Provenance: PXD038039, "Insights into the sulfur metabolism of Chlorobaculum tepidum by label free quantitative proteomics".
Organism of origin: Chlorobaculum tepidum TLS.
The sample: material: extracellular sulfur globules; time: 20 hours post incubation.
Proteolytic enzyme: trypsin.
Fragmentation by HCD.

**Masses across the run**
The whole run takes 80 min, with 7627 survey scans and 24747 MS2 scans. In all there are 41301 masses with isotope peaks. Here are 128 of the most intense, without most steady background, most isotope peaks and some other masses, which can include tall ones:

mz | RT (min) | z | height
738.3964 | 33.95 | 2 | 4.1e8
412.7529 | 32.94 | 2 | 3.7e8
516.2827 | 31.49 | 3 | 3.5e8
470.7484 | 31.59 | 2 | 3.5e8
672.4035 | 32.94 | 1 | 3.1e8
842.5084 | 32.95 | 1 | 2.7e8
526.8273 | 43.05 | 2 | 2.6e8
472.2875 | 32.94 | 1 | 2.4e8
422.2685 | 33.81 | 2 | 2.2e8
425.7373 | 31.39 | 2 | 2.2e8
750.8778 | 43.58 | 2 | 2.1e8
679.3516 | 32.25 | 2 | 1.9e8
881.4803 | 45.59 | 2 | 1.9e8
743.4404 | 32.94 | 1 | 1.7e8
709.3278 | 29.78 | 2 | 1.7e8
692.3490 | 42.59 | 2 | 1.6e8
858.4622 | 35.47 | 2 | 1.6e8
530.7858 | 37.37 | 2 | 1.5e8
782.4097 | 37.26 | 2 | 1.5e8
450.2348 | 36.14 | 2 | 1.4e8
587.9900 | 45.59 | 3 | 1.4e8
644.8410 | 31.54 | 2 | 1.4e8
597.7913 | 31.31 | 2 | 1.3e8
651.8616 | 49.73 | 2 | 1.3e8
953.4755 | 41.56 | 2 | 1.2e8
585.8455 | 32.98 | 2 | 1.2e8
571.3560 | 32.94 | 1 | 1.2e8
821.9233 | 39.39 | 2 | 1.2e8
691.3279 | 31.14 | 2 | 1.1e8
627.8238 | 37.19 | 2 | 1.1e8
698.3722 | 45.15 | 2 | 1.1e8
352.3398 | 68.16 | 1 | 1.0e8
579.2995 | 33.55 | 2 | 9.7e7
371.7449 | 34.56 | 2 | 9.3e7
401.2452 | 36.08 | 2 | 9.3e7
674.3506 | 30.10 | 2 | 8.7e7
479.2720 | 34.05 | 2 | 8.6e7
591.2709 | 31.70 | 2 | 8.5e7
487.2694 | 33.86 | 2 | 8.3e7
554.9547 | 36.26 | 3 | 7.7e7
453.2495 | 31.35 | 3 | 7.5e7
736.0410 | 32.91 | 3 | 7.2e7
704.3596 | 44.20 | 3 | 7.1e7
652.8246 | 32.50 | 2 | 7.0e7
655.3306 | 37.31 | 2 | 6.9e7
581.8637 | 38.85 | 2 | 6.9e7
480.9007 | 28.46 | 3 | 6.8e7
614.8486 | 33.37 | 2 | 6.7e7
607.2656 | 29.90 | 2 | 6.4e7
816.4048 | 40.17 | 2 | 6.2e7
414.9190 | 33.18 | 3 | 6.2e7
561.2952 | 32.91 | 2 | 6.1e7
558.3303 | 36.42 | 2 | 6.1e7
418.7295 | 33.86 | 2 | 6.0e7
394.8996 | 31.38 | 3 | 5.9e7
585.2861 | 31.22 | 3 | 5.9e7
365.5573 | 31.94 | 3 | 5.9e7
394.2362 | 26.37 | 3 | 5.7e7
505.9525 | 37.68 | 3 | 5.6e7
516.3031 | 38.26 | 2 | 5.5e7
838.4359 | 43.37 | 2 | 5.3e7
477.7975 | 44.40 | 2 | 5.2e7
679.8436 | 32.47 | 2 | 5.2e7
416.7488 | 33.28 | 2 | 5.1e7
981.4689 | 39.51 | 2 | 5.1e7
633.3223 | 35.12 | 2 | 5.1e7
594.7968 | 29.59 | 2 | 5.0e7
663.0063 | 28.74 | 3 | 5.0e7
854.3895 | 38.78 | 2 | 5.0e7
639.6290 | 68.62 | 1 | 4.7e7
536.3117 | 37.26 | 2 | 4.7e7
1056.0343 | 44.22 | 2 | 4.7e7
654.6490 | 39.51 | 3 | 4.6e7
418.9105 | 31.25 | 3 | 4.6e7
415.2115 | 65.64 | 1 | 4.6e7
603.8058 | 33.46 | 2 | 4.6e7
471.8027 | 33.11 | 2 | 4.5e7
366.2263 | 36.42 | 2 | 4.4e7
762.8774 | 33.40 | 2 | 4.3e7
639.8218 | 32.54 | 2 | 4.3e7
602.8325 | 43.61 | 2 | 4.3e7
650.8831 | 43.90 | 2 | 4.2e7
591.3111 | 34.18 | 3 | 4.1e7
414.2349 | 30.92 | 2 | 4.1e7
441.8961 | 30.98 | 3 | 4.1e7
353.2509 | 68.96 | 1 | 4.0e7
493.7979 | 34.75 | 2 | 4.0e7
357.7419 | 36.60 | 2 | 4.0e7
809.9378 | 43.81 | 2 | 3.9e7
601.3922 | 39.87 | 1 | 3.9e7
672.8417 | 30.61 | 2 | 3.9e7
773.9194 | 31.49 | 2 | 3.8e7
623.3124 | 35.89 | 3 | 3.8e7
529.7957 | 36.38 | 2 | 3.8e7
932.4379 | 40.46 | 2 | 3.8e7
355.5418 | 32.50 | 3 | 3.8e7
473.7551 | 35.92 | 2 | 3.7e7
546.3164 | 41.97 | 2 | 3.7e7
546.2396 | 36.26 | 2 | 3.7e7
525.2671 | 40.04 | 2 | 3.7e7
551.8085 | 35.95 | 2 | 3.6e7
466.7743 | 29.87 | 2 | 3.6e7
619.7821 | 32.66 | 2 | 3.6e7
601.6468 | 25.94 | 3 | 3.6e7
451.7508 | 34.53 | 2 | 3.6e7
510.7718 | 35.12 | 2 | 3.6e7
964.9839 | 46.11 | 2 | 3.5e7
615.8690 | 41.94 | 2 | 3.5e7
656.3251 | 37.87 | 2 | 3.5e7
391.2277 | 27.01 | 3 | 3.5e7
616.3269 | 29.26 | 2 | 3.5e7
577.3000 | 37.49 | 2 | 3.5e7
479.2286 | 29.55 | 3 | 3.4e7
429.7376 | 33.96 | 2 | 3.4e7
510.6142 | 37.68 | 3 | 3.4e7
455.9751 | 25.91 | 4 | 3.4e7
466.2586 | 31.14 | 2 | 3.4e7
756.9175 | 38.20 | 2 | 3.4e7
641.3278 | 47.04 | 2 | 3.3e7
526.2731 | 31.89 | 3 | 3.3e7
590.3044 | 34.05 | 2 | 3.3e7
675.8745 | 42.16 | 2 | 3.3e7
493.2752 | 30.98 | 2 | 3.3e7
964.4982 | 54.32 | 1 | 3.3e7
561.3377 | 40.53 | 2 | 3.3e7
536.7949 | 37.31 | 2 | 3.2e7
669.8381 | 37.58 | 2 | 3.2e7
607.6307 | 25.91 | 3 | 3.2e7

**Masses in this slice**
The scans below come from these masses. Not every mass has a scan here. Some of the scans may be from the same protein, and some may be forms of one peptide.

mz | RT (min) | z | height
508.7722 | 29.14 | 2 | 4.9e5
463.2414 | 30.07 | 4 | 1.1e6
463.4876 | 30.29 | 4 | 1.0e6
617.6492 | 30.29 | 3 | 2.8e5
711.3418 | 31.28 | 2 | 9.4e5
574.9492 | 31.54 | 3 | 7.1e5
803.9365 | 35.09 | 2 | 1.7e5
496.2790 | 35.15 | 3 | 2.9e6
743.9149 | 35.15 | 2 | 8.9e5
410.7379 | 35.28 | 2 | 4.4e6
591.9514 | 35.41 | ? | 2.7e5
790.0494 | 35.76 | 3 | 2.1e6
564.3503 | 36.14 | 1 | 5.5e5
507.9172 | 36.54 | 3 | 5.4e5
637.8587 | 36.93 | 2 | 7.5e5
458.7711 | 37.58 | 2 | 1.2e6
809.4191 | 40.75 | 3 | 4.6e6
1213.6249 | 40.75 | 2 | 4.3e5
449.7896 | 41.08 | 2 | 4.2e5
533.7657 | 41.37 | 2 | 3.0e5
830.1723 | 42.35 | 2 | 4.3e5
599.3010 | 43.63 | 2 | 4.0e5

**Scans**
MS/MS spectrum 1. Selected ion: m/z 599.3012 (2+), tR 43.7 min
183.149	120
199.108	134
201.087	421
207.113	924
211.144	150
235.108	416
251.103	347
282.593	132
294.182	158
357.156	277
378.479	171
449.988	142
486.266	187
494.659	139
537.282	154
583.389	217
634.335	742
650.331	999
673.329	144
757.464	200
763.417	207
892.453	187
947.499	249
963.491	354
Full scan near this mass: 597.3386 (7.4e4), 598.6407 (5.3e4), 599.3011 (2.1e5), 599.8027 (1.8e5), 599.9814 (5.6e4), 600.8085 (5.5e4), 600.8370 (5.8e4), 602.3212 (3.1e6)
Annotation: 294.182 y2+ +FK | 537.282 y4+ +GW | 650.331 y5+ +P[Oxidation] | 763.417 y6+ +L | 892.453 y7+ +E | 963.491 y8+ +A | 235.108 b2+ +AY | 207.113 a2+ | 201.087 int. AE | 357.156 int. P[Oxidation]GW
Suggested sequence: AYAELP[Oxidation]GWFK
Reliability: 70%
Runners-up: another sequence or form (30%)
Source protein: Sodium:solute symporter family protein (CT1806, Q8KBI1), if the peptide is right

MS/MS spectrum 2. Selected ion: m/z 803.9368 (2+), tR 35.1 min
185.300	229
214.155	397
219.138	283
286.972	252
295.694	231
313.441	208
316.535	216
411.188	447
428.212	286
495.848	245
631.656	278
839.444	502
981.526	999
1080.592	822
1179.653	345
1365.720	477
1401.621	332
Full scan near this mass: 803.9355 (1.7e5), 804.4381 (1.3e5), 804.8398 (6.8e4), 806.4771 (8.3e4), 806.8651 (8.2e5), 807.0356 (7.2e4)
Annotation: 839.444 y8+ | 981.526 y10+ +AA | 1080.592 y11+ +V | 1179.653 y12+ +V | 1365.720 y14+ +AD | 428.212 b4+ | 411.188 b4-NH3+ | 214.155 a2+
Suggested sequence: QIADVVAASGAHVVNR
Reliability: 90%
Source protein: 4-hydroxy-tetrahydrodipicolinate reductase (dapB, Q8KBD8)

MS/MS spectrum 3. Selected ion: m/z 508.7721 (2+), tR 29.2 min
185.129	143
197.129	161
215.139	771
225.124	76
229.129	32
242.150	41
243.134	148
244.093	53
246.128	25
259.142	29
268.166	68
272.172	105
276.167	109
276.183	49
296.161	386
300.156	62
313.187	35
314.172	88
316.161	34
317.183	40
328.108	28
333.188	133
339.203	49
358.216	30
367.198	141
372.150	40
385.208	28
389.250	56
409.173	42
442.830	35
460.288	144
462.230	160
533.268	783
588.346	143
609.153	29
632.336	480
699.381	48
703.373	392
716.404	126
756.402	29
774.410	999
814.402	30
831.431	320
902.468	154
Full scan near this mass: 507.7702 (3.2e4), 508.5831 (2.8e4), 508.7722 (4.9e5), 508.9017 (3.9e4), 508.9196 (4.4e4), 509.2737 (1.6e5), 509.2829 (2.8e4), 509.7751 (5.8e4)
Annotation: 333.188 y3+ +SAR | 462.230 y4+ +E | 533.268 y5+ +A | 632.336 y6+ +V | 703.373 y7+ +A | 774.410 y8+ +A | 243.134 b2+ +EI | 314.172 b3+ +A | 385.208 b4+ +A | 229.129 y2-NH3+ | 316.161 y3-NH3+ | 756.402 y8-H2O+ | 225.124 b2-H2O+ | 296.161 b3-H2O+ | 367.198 b4-H2O+ | 215.139 a2+ | 185.129 int. IA | 242.150 int. AAV | 300.156 int. VAE | 313.187 int. AAVA
Suggested sequence: EIAAVAESAR
Reliability: 99%
Source protein: Phospholipase C/D domain-containing protein (CT0571, Q8KEW1)

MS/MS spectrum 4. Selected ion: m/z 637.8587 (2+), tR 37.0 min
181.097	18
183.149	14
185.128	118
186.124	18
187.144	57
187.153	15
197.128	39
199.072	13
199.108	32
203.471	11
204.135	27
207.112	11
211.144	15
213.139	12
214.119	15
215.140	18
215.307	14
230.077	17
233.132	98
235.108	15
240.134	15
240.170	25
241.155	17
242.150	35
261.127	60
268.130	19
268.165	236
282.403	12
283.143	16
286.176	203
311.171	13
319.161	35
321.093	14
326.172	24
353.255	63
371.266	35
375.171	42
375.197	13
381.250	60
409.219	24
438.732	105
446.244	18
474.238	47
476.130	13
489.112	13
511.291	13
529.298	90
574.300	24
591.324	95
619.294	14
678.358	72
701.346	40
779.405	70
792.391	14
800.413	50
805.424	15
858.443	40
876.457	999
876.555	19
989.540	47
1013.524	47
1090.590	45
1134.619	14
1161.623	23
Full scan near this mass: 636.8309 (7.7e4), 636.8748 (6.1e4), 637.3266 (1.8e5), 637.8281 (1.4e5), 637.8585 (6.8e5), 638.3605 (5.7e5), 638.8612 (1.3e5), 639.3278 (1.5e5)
Annotation: 591.324 y5+ | 678.358 y6+ +S | 779.405 y7+ +T | 876.457 y8+ +P | 438.732 y8++ | 989.540 y9+ +L | 1090.590 y10+ +T | 1161.623 y11+ +A | 185.128 b2+ +LA | 286.176 b3+ +T | 574.300 y5-NH3+ | 858.443 y8-H2O+ | 268.165 b3-H2O+ | 381.250 b4-H2O+ | 181.097 int. PT-H2O | 183.149 int. LP-CO | 187.144 int. TL-CO | 197.128 int. TL-H2O | 199.108 int. PT | 211.144 int. LP | 215.140 int. TL
Suggested sequence: LATLPTSPGVYR
Reliability: 99%
Source protein: UvrABC system protein C (uvrC, Q8KBI0)
Likely co-fragmented peptide: M[Oxidation]LNVVGDPIDGK (2+, m/z 637.33): 204.135 y2+ | 261.127 b2+ | 319.161 y3+ | 375.171 b3+ | 474.238 b4+ | 529.298 y5+ | 701.346 y7+ | 800.413 y8+ | 1013.524 y10+

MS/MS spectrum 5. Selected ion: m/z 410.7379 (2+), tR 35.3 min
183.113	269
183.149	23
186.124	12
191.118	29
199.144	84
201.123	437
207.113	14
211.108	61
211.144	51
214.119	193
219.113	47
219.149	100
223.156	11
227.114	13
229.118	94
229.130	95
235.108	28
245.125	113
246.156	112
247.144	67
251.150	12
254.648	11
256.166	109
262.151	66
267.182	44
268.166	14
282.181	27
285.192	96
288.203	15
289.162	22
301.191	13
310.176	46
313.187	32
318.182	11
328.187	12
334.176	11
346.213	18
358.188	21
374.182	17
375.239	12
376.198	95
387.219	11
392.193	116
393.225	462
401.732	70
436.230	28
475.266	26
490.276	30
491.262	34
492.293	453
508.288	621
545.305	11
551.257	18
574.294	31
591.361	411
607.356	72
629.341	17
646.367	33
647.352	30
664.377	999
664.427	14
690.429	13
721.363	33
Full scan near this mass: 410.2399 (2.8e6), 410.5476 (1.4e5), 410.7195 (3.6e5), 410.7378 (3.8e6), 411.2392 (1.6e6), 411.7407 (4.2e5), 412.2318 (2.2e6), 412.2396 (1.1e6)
Annotation: 262.151 y2+ +SR | 508.288 y4+ +VF | 254.648 y4++ | 607.356 y5+ +V | 664.377 y6+ +G | 214.119 b3+ +GVG | 313.187 b4+ +V | 245.125 y2-NH3+ | 392.193 y3-NH3+ | 490.276 y4-H2O+ | 491.262 y4-NH3+ | 647.352 y6-NH3+ | 186.124 a3+ | 285.192 a4+ | 401.732 precursor-H2O++ | 256.166 int. VGV | 334.176 int. VFS | 346.213 int. VVF
Suggested sequence: GVGVVFSR
Reliability: 99%
Source protein: Sodium:solute symporter family protein (CT1806, Q8KBI1)

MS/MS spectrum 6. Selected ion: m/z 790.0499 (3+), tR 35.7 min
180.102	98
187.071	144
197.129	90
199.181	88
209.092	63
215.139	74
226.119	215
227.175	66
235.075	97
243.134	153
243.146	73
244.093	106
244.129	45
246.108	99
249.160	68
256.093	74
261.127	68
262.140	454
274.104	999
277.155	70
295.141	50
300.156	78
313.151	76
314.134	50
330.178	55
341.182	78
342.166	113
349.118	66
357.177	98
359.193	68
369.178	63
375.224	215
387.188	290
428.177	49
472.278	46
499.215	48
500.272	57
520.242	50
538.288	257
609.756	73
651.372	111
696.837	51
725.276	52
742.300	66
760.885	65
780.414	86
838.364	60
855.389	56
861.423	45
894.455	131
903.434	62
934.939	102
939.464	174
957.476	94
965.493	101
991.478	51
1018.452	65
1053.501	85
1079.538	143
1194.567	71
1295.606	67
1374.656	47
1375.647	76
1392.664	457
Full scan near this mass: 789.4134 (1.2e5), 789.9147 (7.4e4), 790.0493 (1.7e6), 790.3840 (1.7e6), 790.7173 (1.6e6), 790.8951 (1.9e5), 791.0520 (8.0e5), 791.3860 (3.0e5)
Annotation: 262.140 y2+ +DK | 375.224 y3+ +I | 538.288 y4+ +Y | 651.372 y5+ +L | 780.414 y6+ +E | 894.455 y7+ +N | 965.493 y8+ +A | 1079.538 y9+ +N | 1194.567 y10+ +D | 1295.606 y11+ +T | 1392.664 y12+ +P | 696.837 y12++ | 760.885 y13++ +K | 861.423 y15++ +SN | 934.939 y16++ +M[Oxidation] | 991.478 y17++ +L | 274.104 b3+ +SGE | 387.188 b4+ +L | 500.272 b5+ +L | 244.129 y2-H2O+ | 1374.656 y12-H2O+ | 1375.647 y12-NH3+ | 256.093 b3-H2O+ | 369.178 b4-H2O+ | 246.108 a3+ | 359.193 a4+ | 472.278 a5+ | 187.071 int. GE | 199.181 int. LL-CO | 215.139 int. EL-CO | 227.175 int. LL | 235.075 int. M[Oxidation]S | 243.134 int. EL | 243.146 int. NK | 244.093 int. NE | 249.160 int. LY-CO | 261.127 int. LM[Oxidation] | 277.155 int. LY | 300.156 int. GEL | 314.134 int. PTD | 330.178 int. SNK | 349.118 int. M[Oxidation]SN | 357.177 int. NEL | 428.177 int. PTDN | 499.215 int. PTDNA | 520.242 int. NELY
Suggested sequence: SGELLM[Oxidation]SNKPTDNANELYIDK
Reliability: 99%
Source protein: Sodium:solute symporter family protein (CT1806, Q8KBI1)

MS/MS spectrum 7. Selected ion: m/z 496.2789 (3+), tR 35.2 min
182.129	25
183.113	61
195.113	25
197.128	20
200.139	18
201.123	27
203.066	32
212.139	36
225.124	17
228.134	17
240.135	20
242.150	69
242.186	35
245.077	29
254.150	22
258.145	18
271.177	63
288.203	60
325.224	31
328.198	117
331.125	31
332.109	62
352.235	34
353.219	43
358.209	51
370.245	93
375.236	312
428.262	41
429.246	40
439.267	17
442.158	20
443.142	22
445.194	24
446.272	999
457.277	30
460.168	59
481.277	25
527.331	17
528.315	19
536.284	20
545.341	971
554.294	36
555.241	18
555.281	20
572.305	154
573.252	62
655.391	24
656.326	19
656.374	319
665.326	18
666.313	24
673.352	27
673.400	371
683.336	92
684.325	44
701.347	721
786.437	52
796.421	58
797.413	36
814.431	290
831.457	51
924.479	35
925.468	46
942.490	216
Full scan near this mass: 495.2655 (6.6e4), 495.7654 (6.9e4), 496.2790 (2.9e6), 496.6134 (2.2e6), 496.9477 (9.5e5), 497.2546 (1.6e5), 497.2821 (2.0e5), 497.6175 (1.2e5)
Annotation: 288.203 y2+ +IR | 375.236 y3+ +S | 446.272 y4+ +A | 545.341 y5+ +V | 673.400 y6+ +Q | 242.186 b2+ +KL | 370.245 b3+ +Q | 457.277 b4+ +S | 572.305 b5+ +D | 701.347 b6+ +E | 814.431 b7+ +L | 942.490 b8+ +Q | 271.177 y2-NH3+ | 358.209 y3-NH3+ | 428.262 y4-H2O+ | 429.246 y4-NH3+ | 527.331 y5-H2O+ | 528.315 y5-NH3+ | 655.391 y6-H2O+ | 656.374 y6-NH3+ | 328.198 y6-H2O++ | 352.235 b3-H2O+ | 353.219 b3-NH3+ | 439.267 b4-H2O+ | 554.294 b5-H2O+ | 555.281 b5-NH3+ | 683.336 b6-H2O+ | 684.325 b6-NH3+ | 796.421 b7-H2O+ | 924.479 b8-H2O+ | 925.468 b8-NH3+ | 673.352 a6+ | 786.437 a7+ | 183.113 int. SI-H2O | 200.139 int. QV-CO | 201.123 int. SI | 203.066 int. SD | 228.134 int. QV | 240.135 int. VAS-H2O | 242.150 int. LQ | 245.077 int. DE | 258.145 int. VAS | 331.125 int. QSD | 332.109 int. SDE | 445.194 int. SDEL | 460.168 int. QSDE
Suggested sequence: KLQSDELQVASIR
Reliability: 99%
Source protein: 4-hydroxy-tetrahydrodipicolinate reductase (dapB, Q8KBD8)

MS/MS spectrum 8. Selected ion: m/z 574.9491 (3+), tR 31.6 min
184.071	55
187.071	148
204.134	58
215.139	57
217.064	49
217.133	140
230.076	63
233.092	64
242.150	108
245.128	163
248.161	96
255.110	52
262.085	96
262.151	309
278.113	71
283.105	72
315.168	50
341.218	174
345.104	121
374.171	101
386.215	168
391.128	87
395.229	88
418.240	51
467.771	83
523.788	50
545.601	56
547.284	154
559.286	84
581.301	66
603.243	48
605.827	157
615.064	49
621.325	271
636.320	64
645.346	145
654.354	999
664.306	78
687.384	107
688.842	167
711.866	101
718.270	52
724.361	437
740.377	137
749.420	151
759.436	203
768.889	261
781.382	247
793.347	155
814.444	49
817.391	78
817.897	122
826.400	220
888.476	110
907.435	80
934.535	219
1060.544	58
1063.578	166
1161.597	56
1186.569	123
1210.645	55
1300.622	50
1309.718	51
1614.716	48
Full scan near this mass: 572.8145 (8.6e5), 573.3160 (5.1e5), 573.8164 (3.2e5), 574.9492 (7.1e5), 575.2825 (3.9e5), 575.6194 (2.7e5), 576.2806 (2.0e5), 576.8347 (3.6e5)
Annotation: 248.161 y2+ +TK | 395.229 y3+ +F | 621.325 y5+ +PE | 749.420 y6+ +K | 934.535 y8+ +GK | 467.771 y8++ | 1063.578 y9+ +E | 1210.645 y10+ +F | 605.827 y10++ | 654.354 y11++ +P | 711.866 y12++ +D | 740.377 y13++ +G | 768.889 y14++ +G | 826.400 y15++ +N[Deamidated] | 187.071 b2+ +AN[Deamidated] | 645.346 y11-H2O++ | 817.391 y15-H2O++ | 283.105 b4-H2O+ | 217.133 int. PF-CO | 230.076 int. N[Deamidated]GG | 245.128 int. PF | 315.168 int. EGK | 345.104 int. N[Deamidated]GGD | 374.171 int. PFE | 559.286 int. PFEGK | 687.384 int. PFEGKK | 817.897 y15-H2O++ M+1
Suggested sequence: AN[Deamidated]GGDPFEGKKPEFTK
Reliability: 90%
Source protein: Sodium:solute symporter family protein (CT1806, Q8KBI1)

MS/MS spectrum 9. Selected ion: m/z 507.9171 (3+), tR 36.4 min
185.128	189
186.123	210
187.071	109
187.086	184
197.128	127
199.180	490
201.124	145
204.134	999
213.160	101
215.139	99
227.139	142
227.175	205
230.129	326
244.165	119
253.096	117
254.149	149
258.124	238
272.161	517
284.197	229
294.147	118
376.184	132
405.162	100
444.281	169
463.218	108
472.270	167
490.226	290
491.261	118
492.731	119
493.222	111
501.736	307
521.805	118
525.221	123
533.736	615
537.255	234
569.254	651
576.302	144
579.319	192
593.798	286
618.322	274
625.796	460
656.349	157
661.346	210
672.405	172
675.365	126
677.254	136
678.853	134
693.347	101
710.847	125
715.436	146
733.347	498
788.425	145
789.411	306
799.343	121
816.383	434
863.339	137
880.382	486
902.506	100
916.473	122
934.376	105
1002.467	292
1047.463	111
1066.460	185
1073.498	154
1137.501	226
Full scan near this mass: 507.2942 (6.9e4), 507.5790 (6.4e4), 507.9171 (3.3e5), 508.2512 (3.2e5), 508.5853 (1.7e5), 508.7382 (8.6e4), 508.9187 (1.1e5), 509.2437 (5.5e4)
Annotation: 204.134 y2+ +GK | 376.184 y4+ +GD | 490.226 y5+ +N | 618.322 y6+ +K | 733.347 y7+ +D | 880.382 y8+ +M[Oxidation] | 1066.460 y9+ +W | 533.736 y9++ | 1137.501 y10+ +A | 569.254 y10++ | 625.796 y11++ +L | 710.847 y13++ +GL | 272.161 b3+ +TGL | 186.123 y2-H2O+ | 816.383 y8-CH4SO+ | 1002.467 y9-CH4SO+ | 501.736 y9-CH4SO++ | 525.221 y9-NH3++ | 1073.498 y10-CH4SO+ | 537.255 y10-CH4SO++ | 593.798 y11-CH4SO++ | 678.853 y13-CH4SO++ | 254.149 b3-H2O+ | 244.165 a3+ | 185.128 int. LA | 199.180 int. LL-CO | 227.175 int. LL | 230.129 int. AW-CO | 258.124 int. AW | 284.197 int. GLL | 405.162 int. AWM[Oxidation]
Suggested sequence: TGLLAWM[Oxidation]DKNGDGK
Reliability: 99%
Source protein: Sodium:solute symporter family protein (CT1806, Q8KBI1)

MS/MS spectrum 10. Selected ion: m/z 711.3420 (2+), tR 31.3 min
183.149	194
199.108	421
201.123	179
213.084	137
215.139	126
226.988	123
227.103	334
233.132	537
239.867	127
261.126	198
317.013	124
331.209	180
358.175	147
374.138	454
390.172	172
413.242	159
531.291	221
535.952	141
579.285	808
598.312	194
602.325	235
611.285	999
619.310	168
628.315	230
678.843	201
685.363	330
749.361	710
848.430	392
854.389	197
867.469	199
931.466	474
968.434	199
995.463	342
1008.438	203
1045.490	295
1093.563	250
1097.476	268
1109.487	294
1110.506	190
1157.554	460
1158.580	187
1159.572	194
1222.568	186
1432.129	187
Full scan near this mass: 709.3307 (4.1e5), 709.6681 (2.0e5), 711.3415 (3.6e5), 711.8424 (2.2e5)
Annotation: 531.291 y4+ | 602.325 y5+ +A | 749.361 y6+ +M[Oxidation] | 848.430 y7+ +V | 995.463 y8+ +M[Oxidation] | 611.285 y10++ +PE | 201.123 b2+ +VT | 685.363 y6-CH4SO+ | 931.466 y8-CH4SO+ | 579.285 y10-CH4SO++ | 374.138 int. PEM[Oxidation]
Suggested sequence: VTPEM[Oxidation]VM[Oxidation]AQVER
Reliability: 99%
Source protein: Phospholipase C/D domain-containing protein (CT0571, Q8KEW1)

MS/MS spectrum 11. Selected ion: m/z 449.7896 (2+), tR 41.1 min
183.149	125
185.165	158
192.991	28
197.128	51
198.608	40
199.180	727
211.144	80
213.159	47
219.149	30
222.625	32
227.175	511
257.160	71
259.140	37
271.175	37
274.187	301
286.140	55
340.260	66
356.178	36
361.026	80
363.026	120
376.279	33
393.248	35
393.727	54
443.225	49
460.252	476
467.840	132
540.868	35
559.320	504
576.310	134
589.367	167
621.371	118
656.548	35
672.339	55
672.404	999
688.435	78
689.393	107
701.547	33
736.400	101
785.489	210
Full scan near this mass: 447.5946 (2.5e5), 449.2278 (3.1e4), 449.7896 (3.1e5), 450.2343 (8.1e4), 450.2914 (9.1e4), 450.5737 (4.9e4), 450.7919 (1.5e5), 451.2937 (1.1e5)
Annotation: 274.187 y2+ +VR | 460.252 y4+ +GE | 559.320 y5+ +V | 672.404 y6+ +L | 785.489 y7+ +L | 393.248 y7++ | 227.175 b2+ +LL | 340.260 b3+ +L | 257.160 y2-NH3+ | 443.225 y4-NH3+ | 199.180 a2+ | 185.165 int. LV-CO | 213.159 int. LV | 286.140 int. VGE
Suggested sequence: LLLVGEVR
Reliability: 99%
Source protein: Electron transfer flavoprotein, alpha subunit (etfA, Q8KAL5)

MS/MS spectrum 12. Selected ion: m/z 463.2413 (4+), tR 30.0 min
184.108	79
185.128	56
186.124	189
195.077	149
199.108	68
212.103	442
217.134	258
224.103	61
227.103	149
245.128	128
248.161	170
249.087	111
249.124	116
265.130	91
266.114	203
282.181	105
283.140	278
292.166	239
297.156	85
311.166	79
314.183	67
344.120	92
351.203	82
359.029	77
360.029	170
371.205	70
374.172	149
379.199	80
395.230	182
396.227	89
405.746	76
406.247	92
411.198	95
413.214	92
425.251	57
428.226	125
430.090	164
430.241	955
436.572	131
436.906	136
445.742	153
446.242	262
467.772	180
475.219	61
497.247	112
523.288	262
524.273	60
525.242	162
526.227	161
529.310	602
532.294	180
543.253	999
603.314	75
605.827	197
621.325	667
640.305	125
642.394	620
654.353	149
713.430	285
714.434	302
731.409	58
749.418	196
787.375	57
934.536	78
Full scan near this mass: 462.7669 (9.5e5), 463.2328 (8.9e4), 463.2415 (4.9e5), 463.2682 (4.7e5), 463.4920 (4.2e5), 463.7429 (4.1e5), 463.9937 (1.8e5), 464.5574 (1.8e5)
Compared with scan 8, the neutral mass is about 127.11 Da heavier. Recurring here: scan 8's y2+, y3+, y5+, y6+, y8+, y8++, y10++ and y11++. Shifted by that mass: scan 8's b2+ to 314.183 (b3+ here).
Annotation: 248.161 y2+ +TK | 395.230 y3+ +F | 524.273 y4+ +E | 621.325 y5+ +P | 311.166 y5++ | 749.418 y6+ +K | 934.536 y8+ +GK | 467.772 y8++ | 532.294 y9++ +E | 605.827 y10++ +F | 654.353 y11++ +P | 436.572 y11+++ | 314.183 b3+ +KAN | 371.205 b4+ +G | 428.226 b5+ +G | 543.253 b6+ +D | 640.305 b7+ +P | 787.375 b8+ +F | 603.314 y5-H2O+ | 731.409 y6-H2O+ | 523.288 y9-H2O++ | 297.156 b3-NH3+ | 411.198 b5-NH3+ | 525.242 b6-H2O+ | 526.227 b6-NH3+ | 344.120 int. NGGD | 374.172 int. PFE | 475.219 int. PEFT | 436.906 y11+++ M+1
Suggested sequence: KANGGDPFEGKKPEFTK
Reliability: 99%
Source protein: Sodium:solute symporter family protein (CT1806, Q8KBI1)
Likely co-fragmented peptide: NPAIVPTGR (2+, m/z 462.77): 212.103 b2+ | 283.140 b3+ | 396.227 b4+ | 430.241 y4+ | 529.310 y5+ | 642.394 y6+ | 713.430 y7+

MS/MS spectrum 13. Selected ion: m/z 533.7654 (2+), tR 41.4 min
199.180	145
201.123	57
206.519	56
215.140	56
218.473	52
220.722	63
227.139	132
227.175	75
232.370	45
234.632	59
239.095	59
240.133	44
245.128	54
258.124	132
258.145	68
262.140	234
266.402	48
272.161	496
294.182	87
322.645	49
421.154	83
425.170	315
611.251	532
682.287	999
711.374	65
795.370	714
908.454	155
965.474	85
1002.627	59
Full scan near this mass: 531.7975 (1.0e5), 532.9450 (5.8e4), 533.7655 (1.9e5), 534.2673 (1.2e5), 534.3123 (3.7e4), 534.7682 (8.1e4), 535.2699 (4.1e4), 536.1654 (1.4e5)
Relative to scan 9, the neutral mass is about 455.21 Da lighter. The peaks in common include that scan's b3+. Shifted by that mass: that scan's y8+ to 425.170 (y3+ here), y9+ to 611.251 (y4+ here), y10+ to 682.287 (y5+ here).
Annotation: 262.140 y2+ +DK | 425.170 y3+ +M[Dioxidation] | 611.251 y4+ +W | 682.287 y5+ +A | 795.370 y6+ +L | 908.454 y7+ +L | 965.474 y8+ +G | 272.161 b3+ +TGL | 199.180 int. LL-CO | 227.175 int. LL | 258.124 int. AW | 421.154 int. AWM[Dioxidation]
Suggested sequence: TGLLAWM[Dioxidation]DK
Reliability: 80%
Runners-up: TGLLAW[Dioxidation]MDK (5%)
Same sequence; the site is what is uncertain.
Source protein: Sodium:solute symporter family protein (CT1806, Q8KBI1)

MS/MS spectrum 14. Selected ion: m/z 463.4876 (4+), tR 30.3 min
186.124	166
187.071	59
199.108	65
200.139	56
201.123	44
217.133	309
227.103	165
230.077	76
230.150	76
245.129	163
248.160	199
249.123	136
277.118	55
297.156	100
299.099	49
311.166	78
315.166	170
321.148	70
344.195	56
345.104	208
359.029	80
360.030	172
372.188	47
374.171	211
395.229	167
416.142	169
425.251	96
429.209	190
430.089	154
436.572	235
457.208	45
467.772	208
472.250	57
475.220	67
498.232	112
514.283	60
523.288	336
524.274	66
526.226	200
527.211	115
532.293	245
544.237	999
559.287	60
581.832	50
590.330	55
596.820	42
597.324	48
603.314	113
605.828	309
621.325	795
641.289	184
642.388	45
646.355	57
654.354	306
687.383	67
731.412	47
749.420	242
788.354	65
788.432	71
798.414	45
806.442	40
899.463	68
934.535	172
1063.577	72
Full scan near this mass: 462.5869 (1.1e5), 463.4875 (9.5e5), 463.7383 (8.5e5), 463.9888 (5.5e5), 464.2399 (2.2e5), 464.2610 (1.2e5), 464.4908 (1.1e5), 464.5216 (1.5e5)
Compared with scan 12, this peptide measures about 0.99 Da heavier. Recurring here: scan 12's y5++, y6+, y8+, y8++, y9++, y10++, y11++ and y11+++. Shifted by that mass: scan 12's b3+ to 315.166, b4+ to 372.188, b5+ to 429.209, b6+ to 544.237, b7+ to 641.289.
Annotation: 248.160 y2+ +TK | 395.229 y3+ +F | 524.274 y4+ +E | 621.325 y5+ +P | 311.166 y5++ | 749.420 y6+ +K | 934.535 y8+ +GK | 467.772 y8++ | 1063.577 y9+ +E | 532.293 y9++ | 605.828 y10++ +F | 654.354 y11++ +P | 436.572 y11+++ | 200.139 b2+ +KA | 315.166 b3+ +N[Deamidated] | 372.188 b4+ +G | 429.209 b5+ +G | 544.237 b6+ +D | 641.289 b7+ +P | 321.148 b7++ | 788.354 b8+ +F | 230.150 y2-H2O+ | 603.314 y5-H2O+ | 731.412 y6-H2O+ | 523.288 y9-H2O++ | 596.820 y10-H2O++ | 297.156 b3-H2O+ | 526.226 b6-H2O+ | 527.211 b6-NH3+ | 344.195 a4+ | 186.124 int. GK | 187.071 int. AN[Deamidated] | 199.108 int. PE-CO | 217.133 int. PF-CO | 227.103 int. PE | 230.077 int. N[Deamidated]GG | 245.129 int. PF | 249.123 int. FT | 277.118 int. FE | 345.104 int. N[Deamidated]GGD | 374.171 int. PFE | 475.220 int. PEFT | 559.287 int. PFEGK | 687.383 int. PFEGKK | 597.324 y10-H2O++ M+1
Suggested sequence: KAN[Deamidated]GGDPFEGKKPEFTK
Reliability: 95%
Source protein: Sodium:solute symporter family protein (CT1806, Q8KBI1)

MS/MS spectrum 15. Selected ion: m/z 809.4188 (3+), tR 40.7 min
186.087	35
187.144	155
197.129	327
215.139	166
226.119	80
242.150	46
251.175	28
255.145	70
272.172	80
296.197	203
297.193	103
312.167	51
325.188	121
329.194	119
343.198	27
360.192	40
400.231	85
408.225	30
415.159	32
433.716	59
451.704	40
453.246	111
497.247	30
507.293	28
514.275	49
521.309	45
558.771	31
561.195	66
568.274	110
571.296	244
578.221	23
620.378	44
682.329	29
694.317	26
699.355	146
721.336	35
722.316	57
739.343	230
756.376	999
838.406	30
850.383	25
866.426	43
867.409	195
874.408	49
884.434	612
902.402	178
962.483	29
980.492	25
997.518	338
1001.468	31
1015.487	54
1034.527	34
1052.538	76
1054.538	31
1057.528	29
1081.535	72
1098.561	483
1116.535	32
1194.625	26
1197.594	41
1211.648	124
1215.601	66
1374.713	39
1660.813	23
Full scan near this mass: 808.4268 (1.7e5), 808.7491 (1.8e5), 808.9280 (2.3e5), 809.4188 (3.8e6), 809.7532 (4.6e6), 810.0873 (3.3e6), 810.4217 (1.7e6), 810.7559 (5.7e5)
Annotation: 272.172 y2+ +PR | 329.194 y3+ +G | 400.231 y4+ +A | 514.275 y5+ +N | 571.296 y6+ +G | 699.355 y7+ +Q | 756.376 y8+ +G | 884.434 y9+ +Q | 997.518 y10+ +L | 1098.561 y11+ +T | 1211.648 y12+ +L | 1374.713 y13+ +Y | 1660.813 y16+ +DGN | 215.139 b2+ +IT | 1052.538 b11+ | 1215.601 b12+ +Y | 255.145 y2-NH3+ | 312.167 y3-NH3+ | 497.247 y5-NH3+ | 682.329 y7-NH3+ | 739.343 y8-NH3+ | 867.409 y9-NH3+ | 980.492 y10-NH3+ | 1081.535 y11-NH3+ | 1194.625 y12-NH3+ | 197.129 b2-H2O+ | 296.197 b3-H2O+ | 521.309 b6-H2O+ | 620.378 b7-H2O+ | 1034.527 b11-H2O+ | 1197.594 b12-H2O+ | 187.144 a2+ | 186.087 int. QG | 226.119 int. PAG | 242.150 int. LQ | 325.188 int. VPAG | 343.198 int. TLQ | 415.159 int. QDGN | 453.246 int. PAGVQ | 568.274 int. PAGVQD
Suggested sequence: ITVPAGVQDGNYLTLQGQGNAGPR
Reliability: 99%
Source protein: Chaperone protein DnaJ (dnaJ, Q8KCD8)

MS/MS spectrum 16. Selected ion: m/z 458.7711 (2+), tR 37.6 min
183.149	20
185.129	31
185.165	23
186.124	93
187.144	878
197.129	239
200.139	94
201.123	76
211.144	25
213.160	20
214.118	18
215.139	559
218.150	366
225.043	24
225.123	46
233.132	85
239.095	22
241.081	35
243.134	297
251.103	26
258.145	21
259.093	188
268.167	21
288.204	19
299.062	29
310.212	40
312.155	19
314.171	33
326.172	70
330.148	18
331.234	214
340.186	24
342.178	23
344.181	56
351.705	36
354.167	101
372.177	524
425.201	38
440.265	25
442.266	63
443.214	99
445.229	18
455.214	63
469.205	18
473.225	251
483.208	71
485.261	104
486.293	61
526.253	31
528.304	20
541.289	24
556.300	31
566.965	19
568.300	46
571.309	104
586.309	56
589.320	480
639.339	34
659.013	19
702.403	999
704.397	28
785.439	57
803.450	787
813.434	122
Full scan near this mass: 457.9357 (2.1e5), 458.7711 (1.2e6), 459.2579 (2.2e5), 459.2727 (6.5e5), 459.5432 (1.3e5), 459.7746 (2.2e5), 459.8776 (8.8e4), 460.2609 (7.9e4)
Annotation: 218.150 y2+ +AK | 331.234 y3+ +I | 589.320 y5+ +EE | 702.403 y6+ +L | 351.705 y6++ | 803.450 y7+ +T | 215.139 b2+ +LT | 586.309 b5+ +LEE | 200.139 y2-H2O+ | 201.123 y2-NH3+ | 442.266 y4-H2O+ | 571.309 y5-H2O+ | 785.439 y7-H2O+ | 197.129 b2-H2O+ | 310.212 b3-H2O+ | 568.300 b5-H2O+ | 187.144 a2+ | 185.129 int. IA | 225.123 int. LE-H2O | 241.081 int. EE-H2O | 243.134 int. LE | 259.093 int. EE | 314.171 int. EIA | 326.172 int. TLE-H2O | 344.181 int. TLE | 354.167 int. LEE-H2O | 372.177 int. LEE | 443.214 int. EEIA | 473.225 int. TLEE | 485.261 int. LEEI
Suggested sequence: LTLEEIAK
Reliability: 99%
Source protein: Chaperone protein DnaJ (dnaJ, Q8KCD8)

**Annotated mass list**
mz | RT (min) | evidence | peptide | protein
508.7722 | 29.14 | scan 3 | EIAAVAESAR | Phospholipase C/D domain-containing protein (Q8KEW1)
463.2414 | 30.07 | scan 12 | KANGGDPFEGKKPEFTK | Sodium:solute symporter family protein (Q8KBI1)
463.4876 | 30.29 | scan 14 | KAN[Deamidated]GGDPFEGKKPEFTK | Sodium:solute symporter family protein (Q8KBI1)
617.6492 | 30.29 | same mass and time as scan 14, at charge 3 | KAN[Deamidated]GGDPFEGKKPEFTK | Sodium:solute symporter family protein (Q8KBI1)
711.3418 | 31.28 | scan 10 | VTPEM[Oxidation]VM[Oxidation]AQVER | Phospholipase C/D domain-containing protein (Q8KEW1)
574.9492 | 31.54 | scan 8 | AN[Deamidated]GGDPFEGKKPEFTK | Sodium:solute symporter family protein (Q8KBI1)
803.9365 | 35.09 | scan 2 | QIADVVAASGAHVVNR | dapB
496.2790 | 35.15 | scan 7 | KLQSDELQVASIR | dapB
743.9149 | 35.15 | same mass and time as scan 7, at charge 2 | KLQSDELQVASIR | dapB
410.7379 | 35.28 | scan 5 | GVGVVFSR | Sodium:solute symporter family protein (Q8KBI1)
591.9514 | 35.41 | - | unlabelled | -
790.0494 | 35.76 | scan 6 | SGELLM[Oxidation]SNKPTDNANELYIDK | Sodium:solute symporter family protein (Q8KBI1)
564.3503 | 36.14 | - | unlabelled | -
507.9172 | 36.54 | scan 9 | TGLLAWM[Oxidation]DKNGDGK | Sodium:solute symporter family protein (Q8KBI1)
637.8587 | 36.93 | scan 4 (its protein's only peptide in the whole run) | LATLPTSPGVYR | uvrC (rests on one peptide)
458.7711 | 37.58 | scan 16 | LTLEEIAK | dnaJ
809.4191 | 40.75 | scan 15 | ITVPAGVQDGNYLTLQGQGNAGPR | dnaJ
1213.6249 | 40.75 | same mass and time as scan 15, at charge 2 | ITVPAGVQDGNYLTLQGQGNAGPR | dnaJ
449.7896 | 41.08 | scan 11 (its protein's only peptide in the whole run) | LLLVGEVR | etfA (rests on one peptide)
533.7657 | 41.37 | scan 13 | TGLLAWM[Dioxidation]DK (site uncertain) | Sodium:solute symporter family protein (Q8KBI1)
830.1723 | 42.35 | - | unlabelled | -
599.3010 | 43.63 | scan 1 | AYAELP[Oxidation]GWFK (uncertain) | Sodium:solute symporter family protein (Q8KBI1), if the peptide is right

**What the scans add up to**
- Scans 2 and 7: 2 peptides of 4-hydroxy-tetrahydrodipicolinate reductase (dapB, Q8KBD8). These scans cover residues 14-29 and 172-184 of its 249 residues.
- Scans 3 and 10: 2 peptides of Phospholipase C/D domain-containing protein (CT0571, Q8KEW1). These scans cover residues 94-105 and 204-213 of its 265 residues.
- Scans 5, 6, 8, 9, 12, 13 and 14: 6 peptides of Sodium:solute symporter family protein (CT1806, Q8KBI1). These scans cover residues 138-145, 327-340, 347-363 and 368-388 of its 594 residues. Scan 1 may belong here too.
- Scans 15 and 16: 2 peptides of Chaperone protein DnaJ (dnaJ, Q8KCD8). These scans cover residues 151-158 and 245-268 of its 403 residues.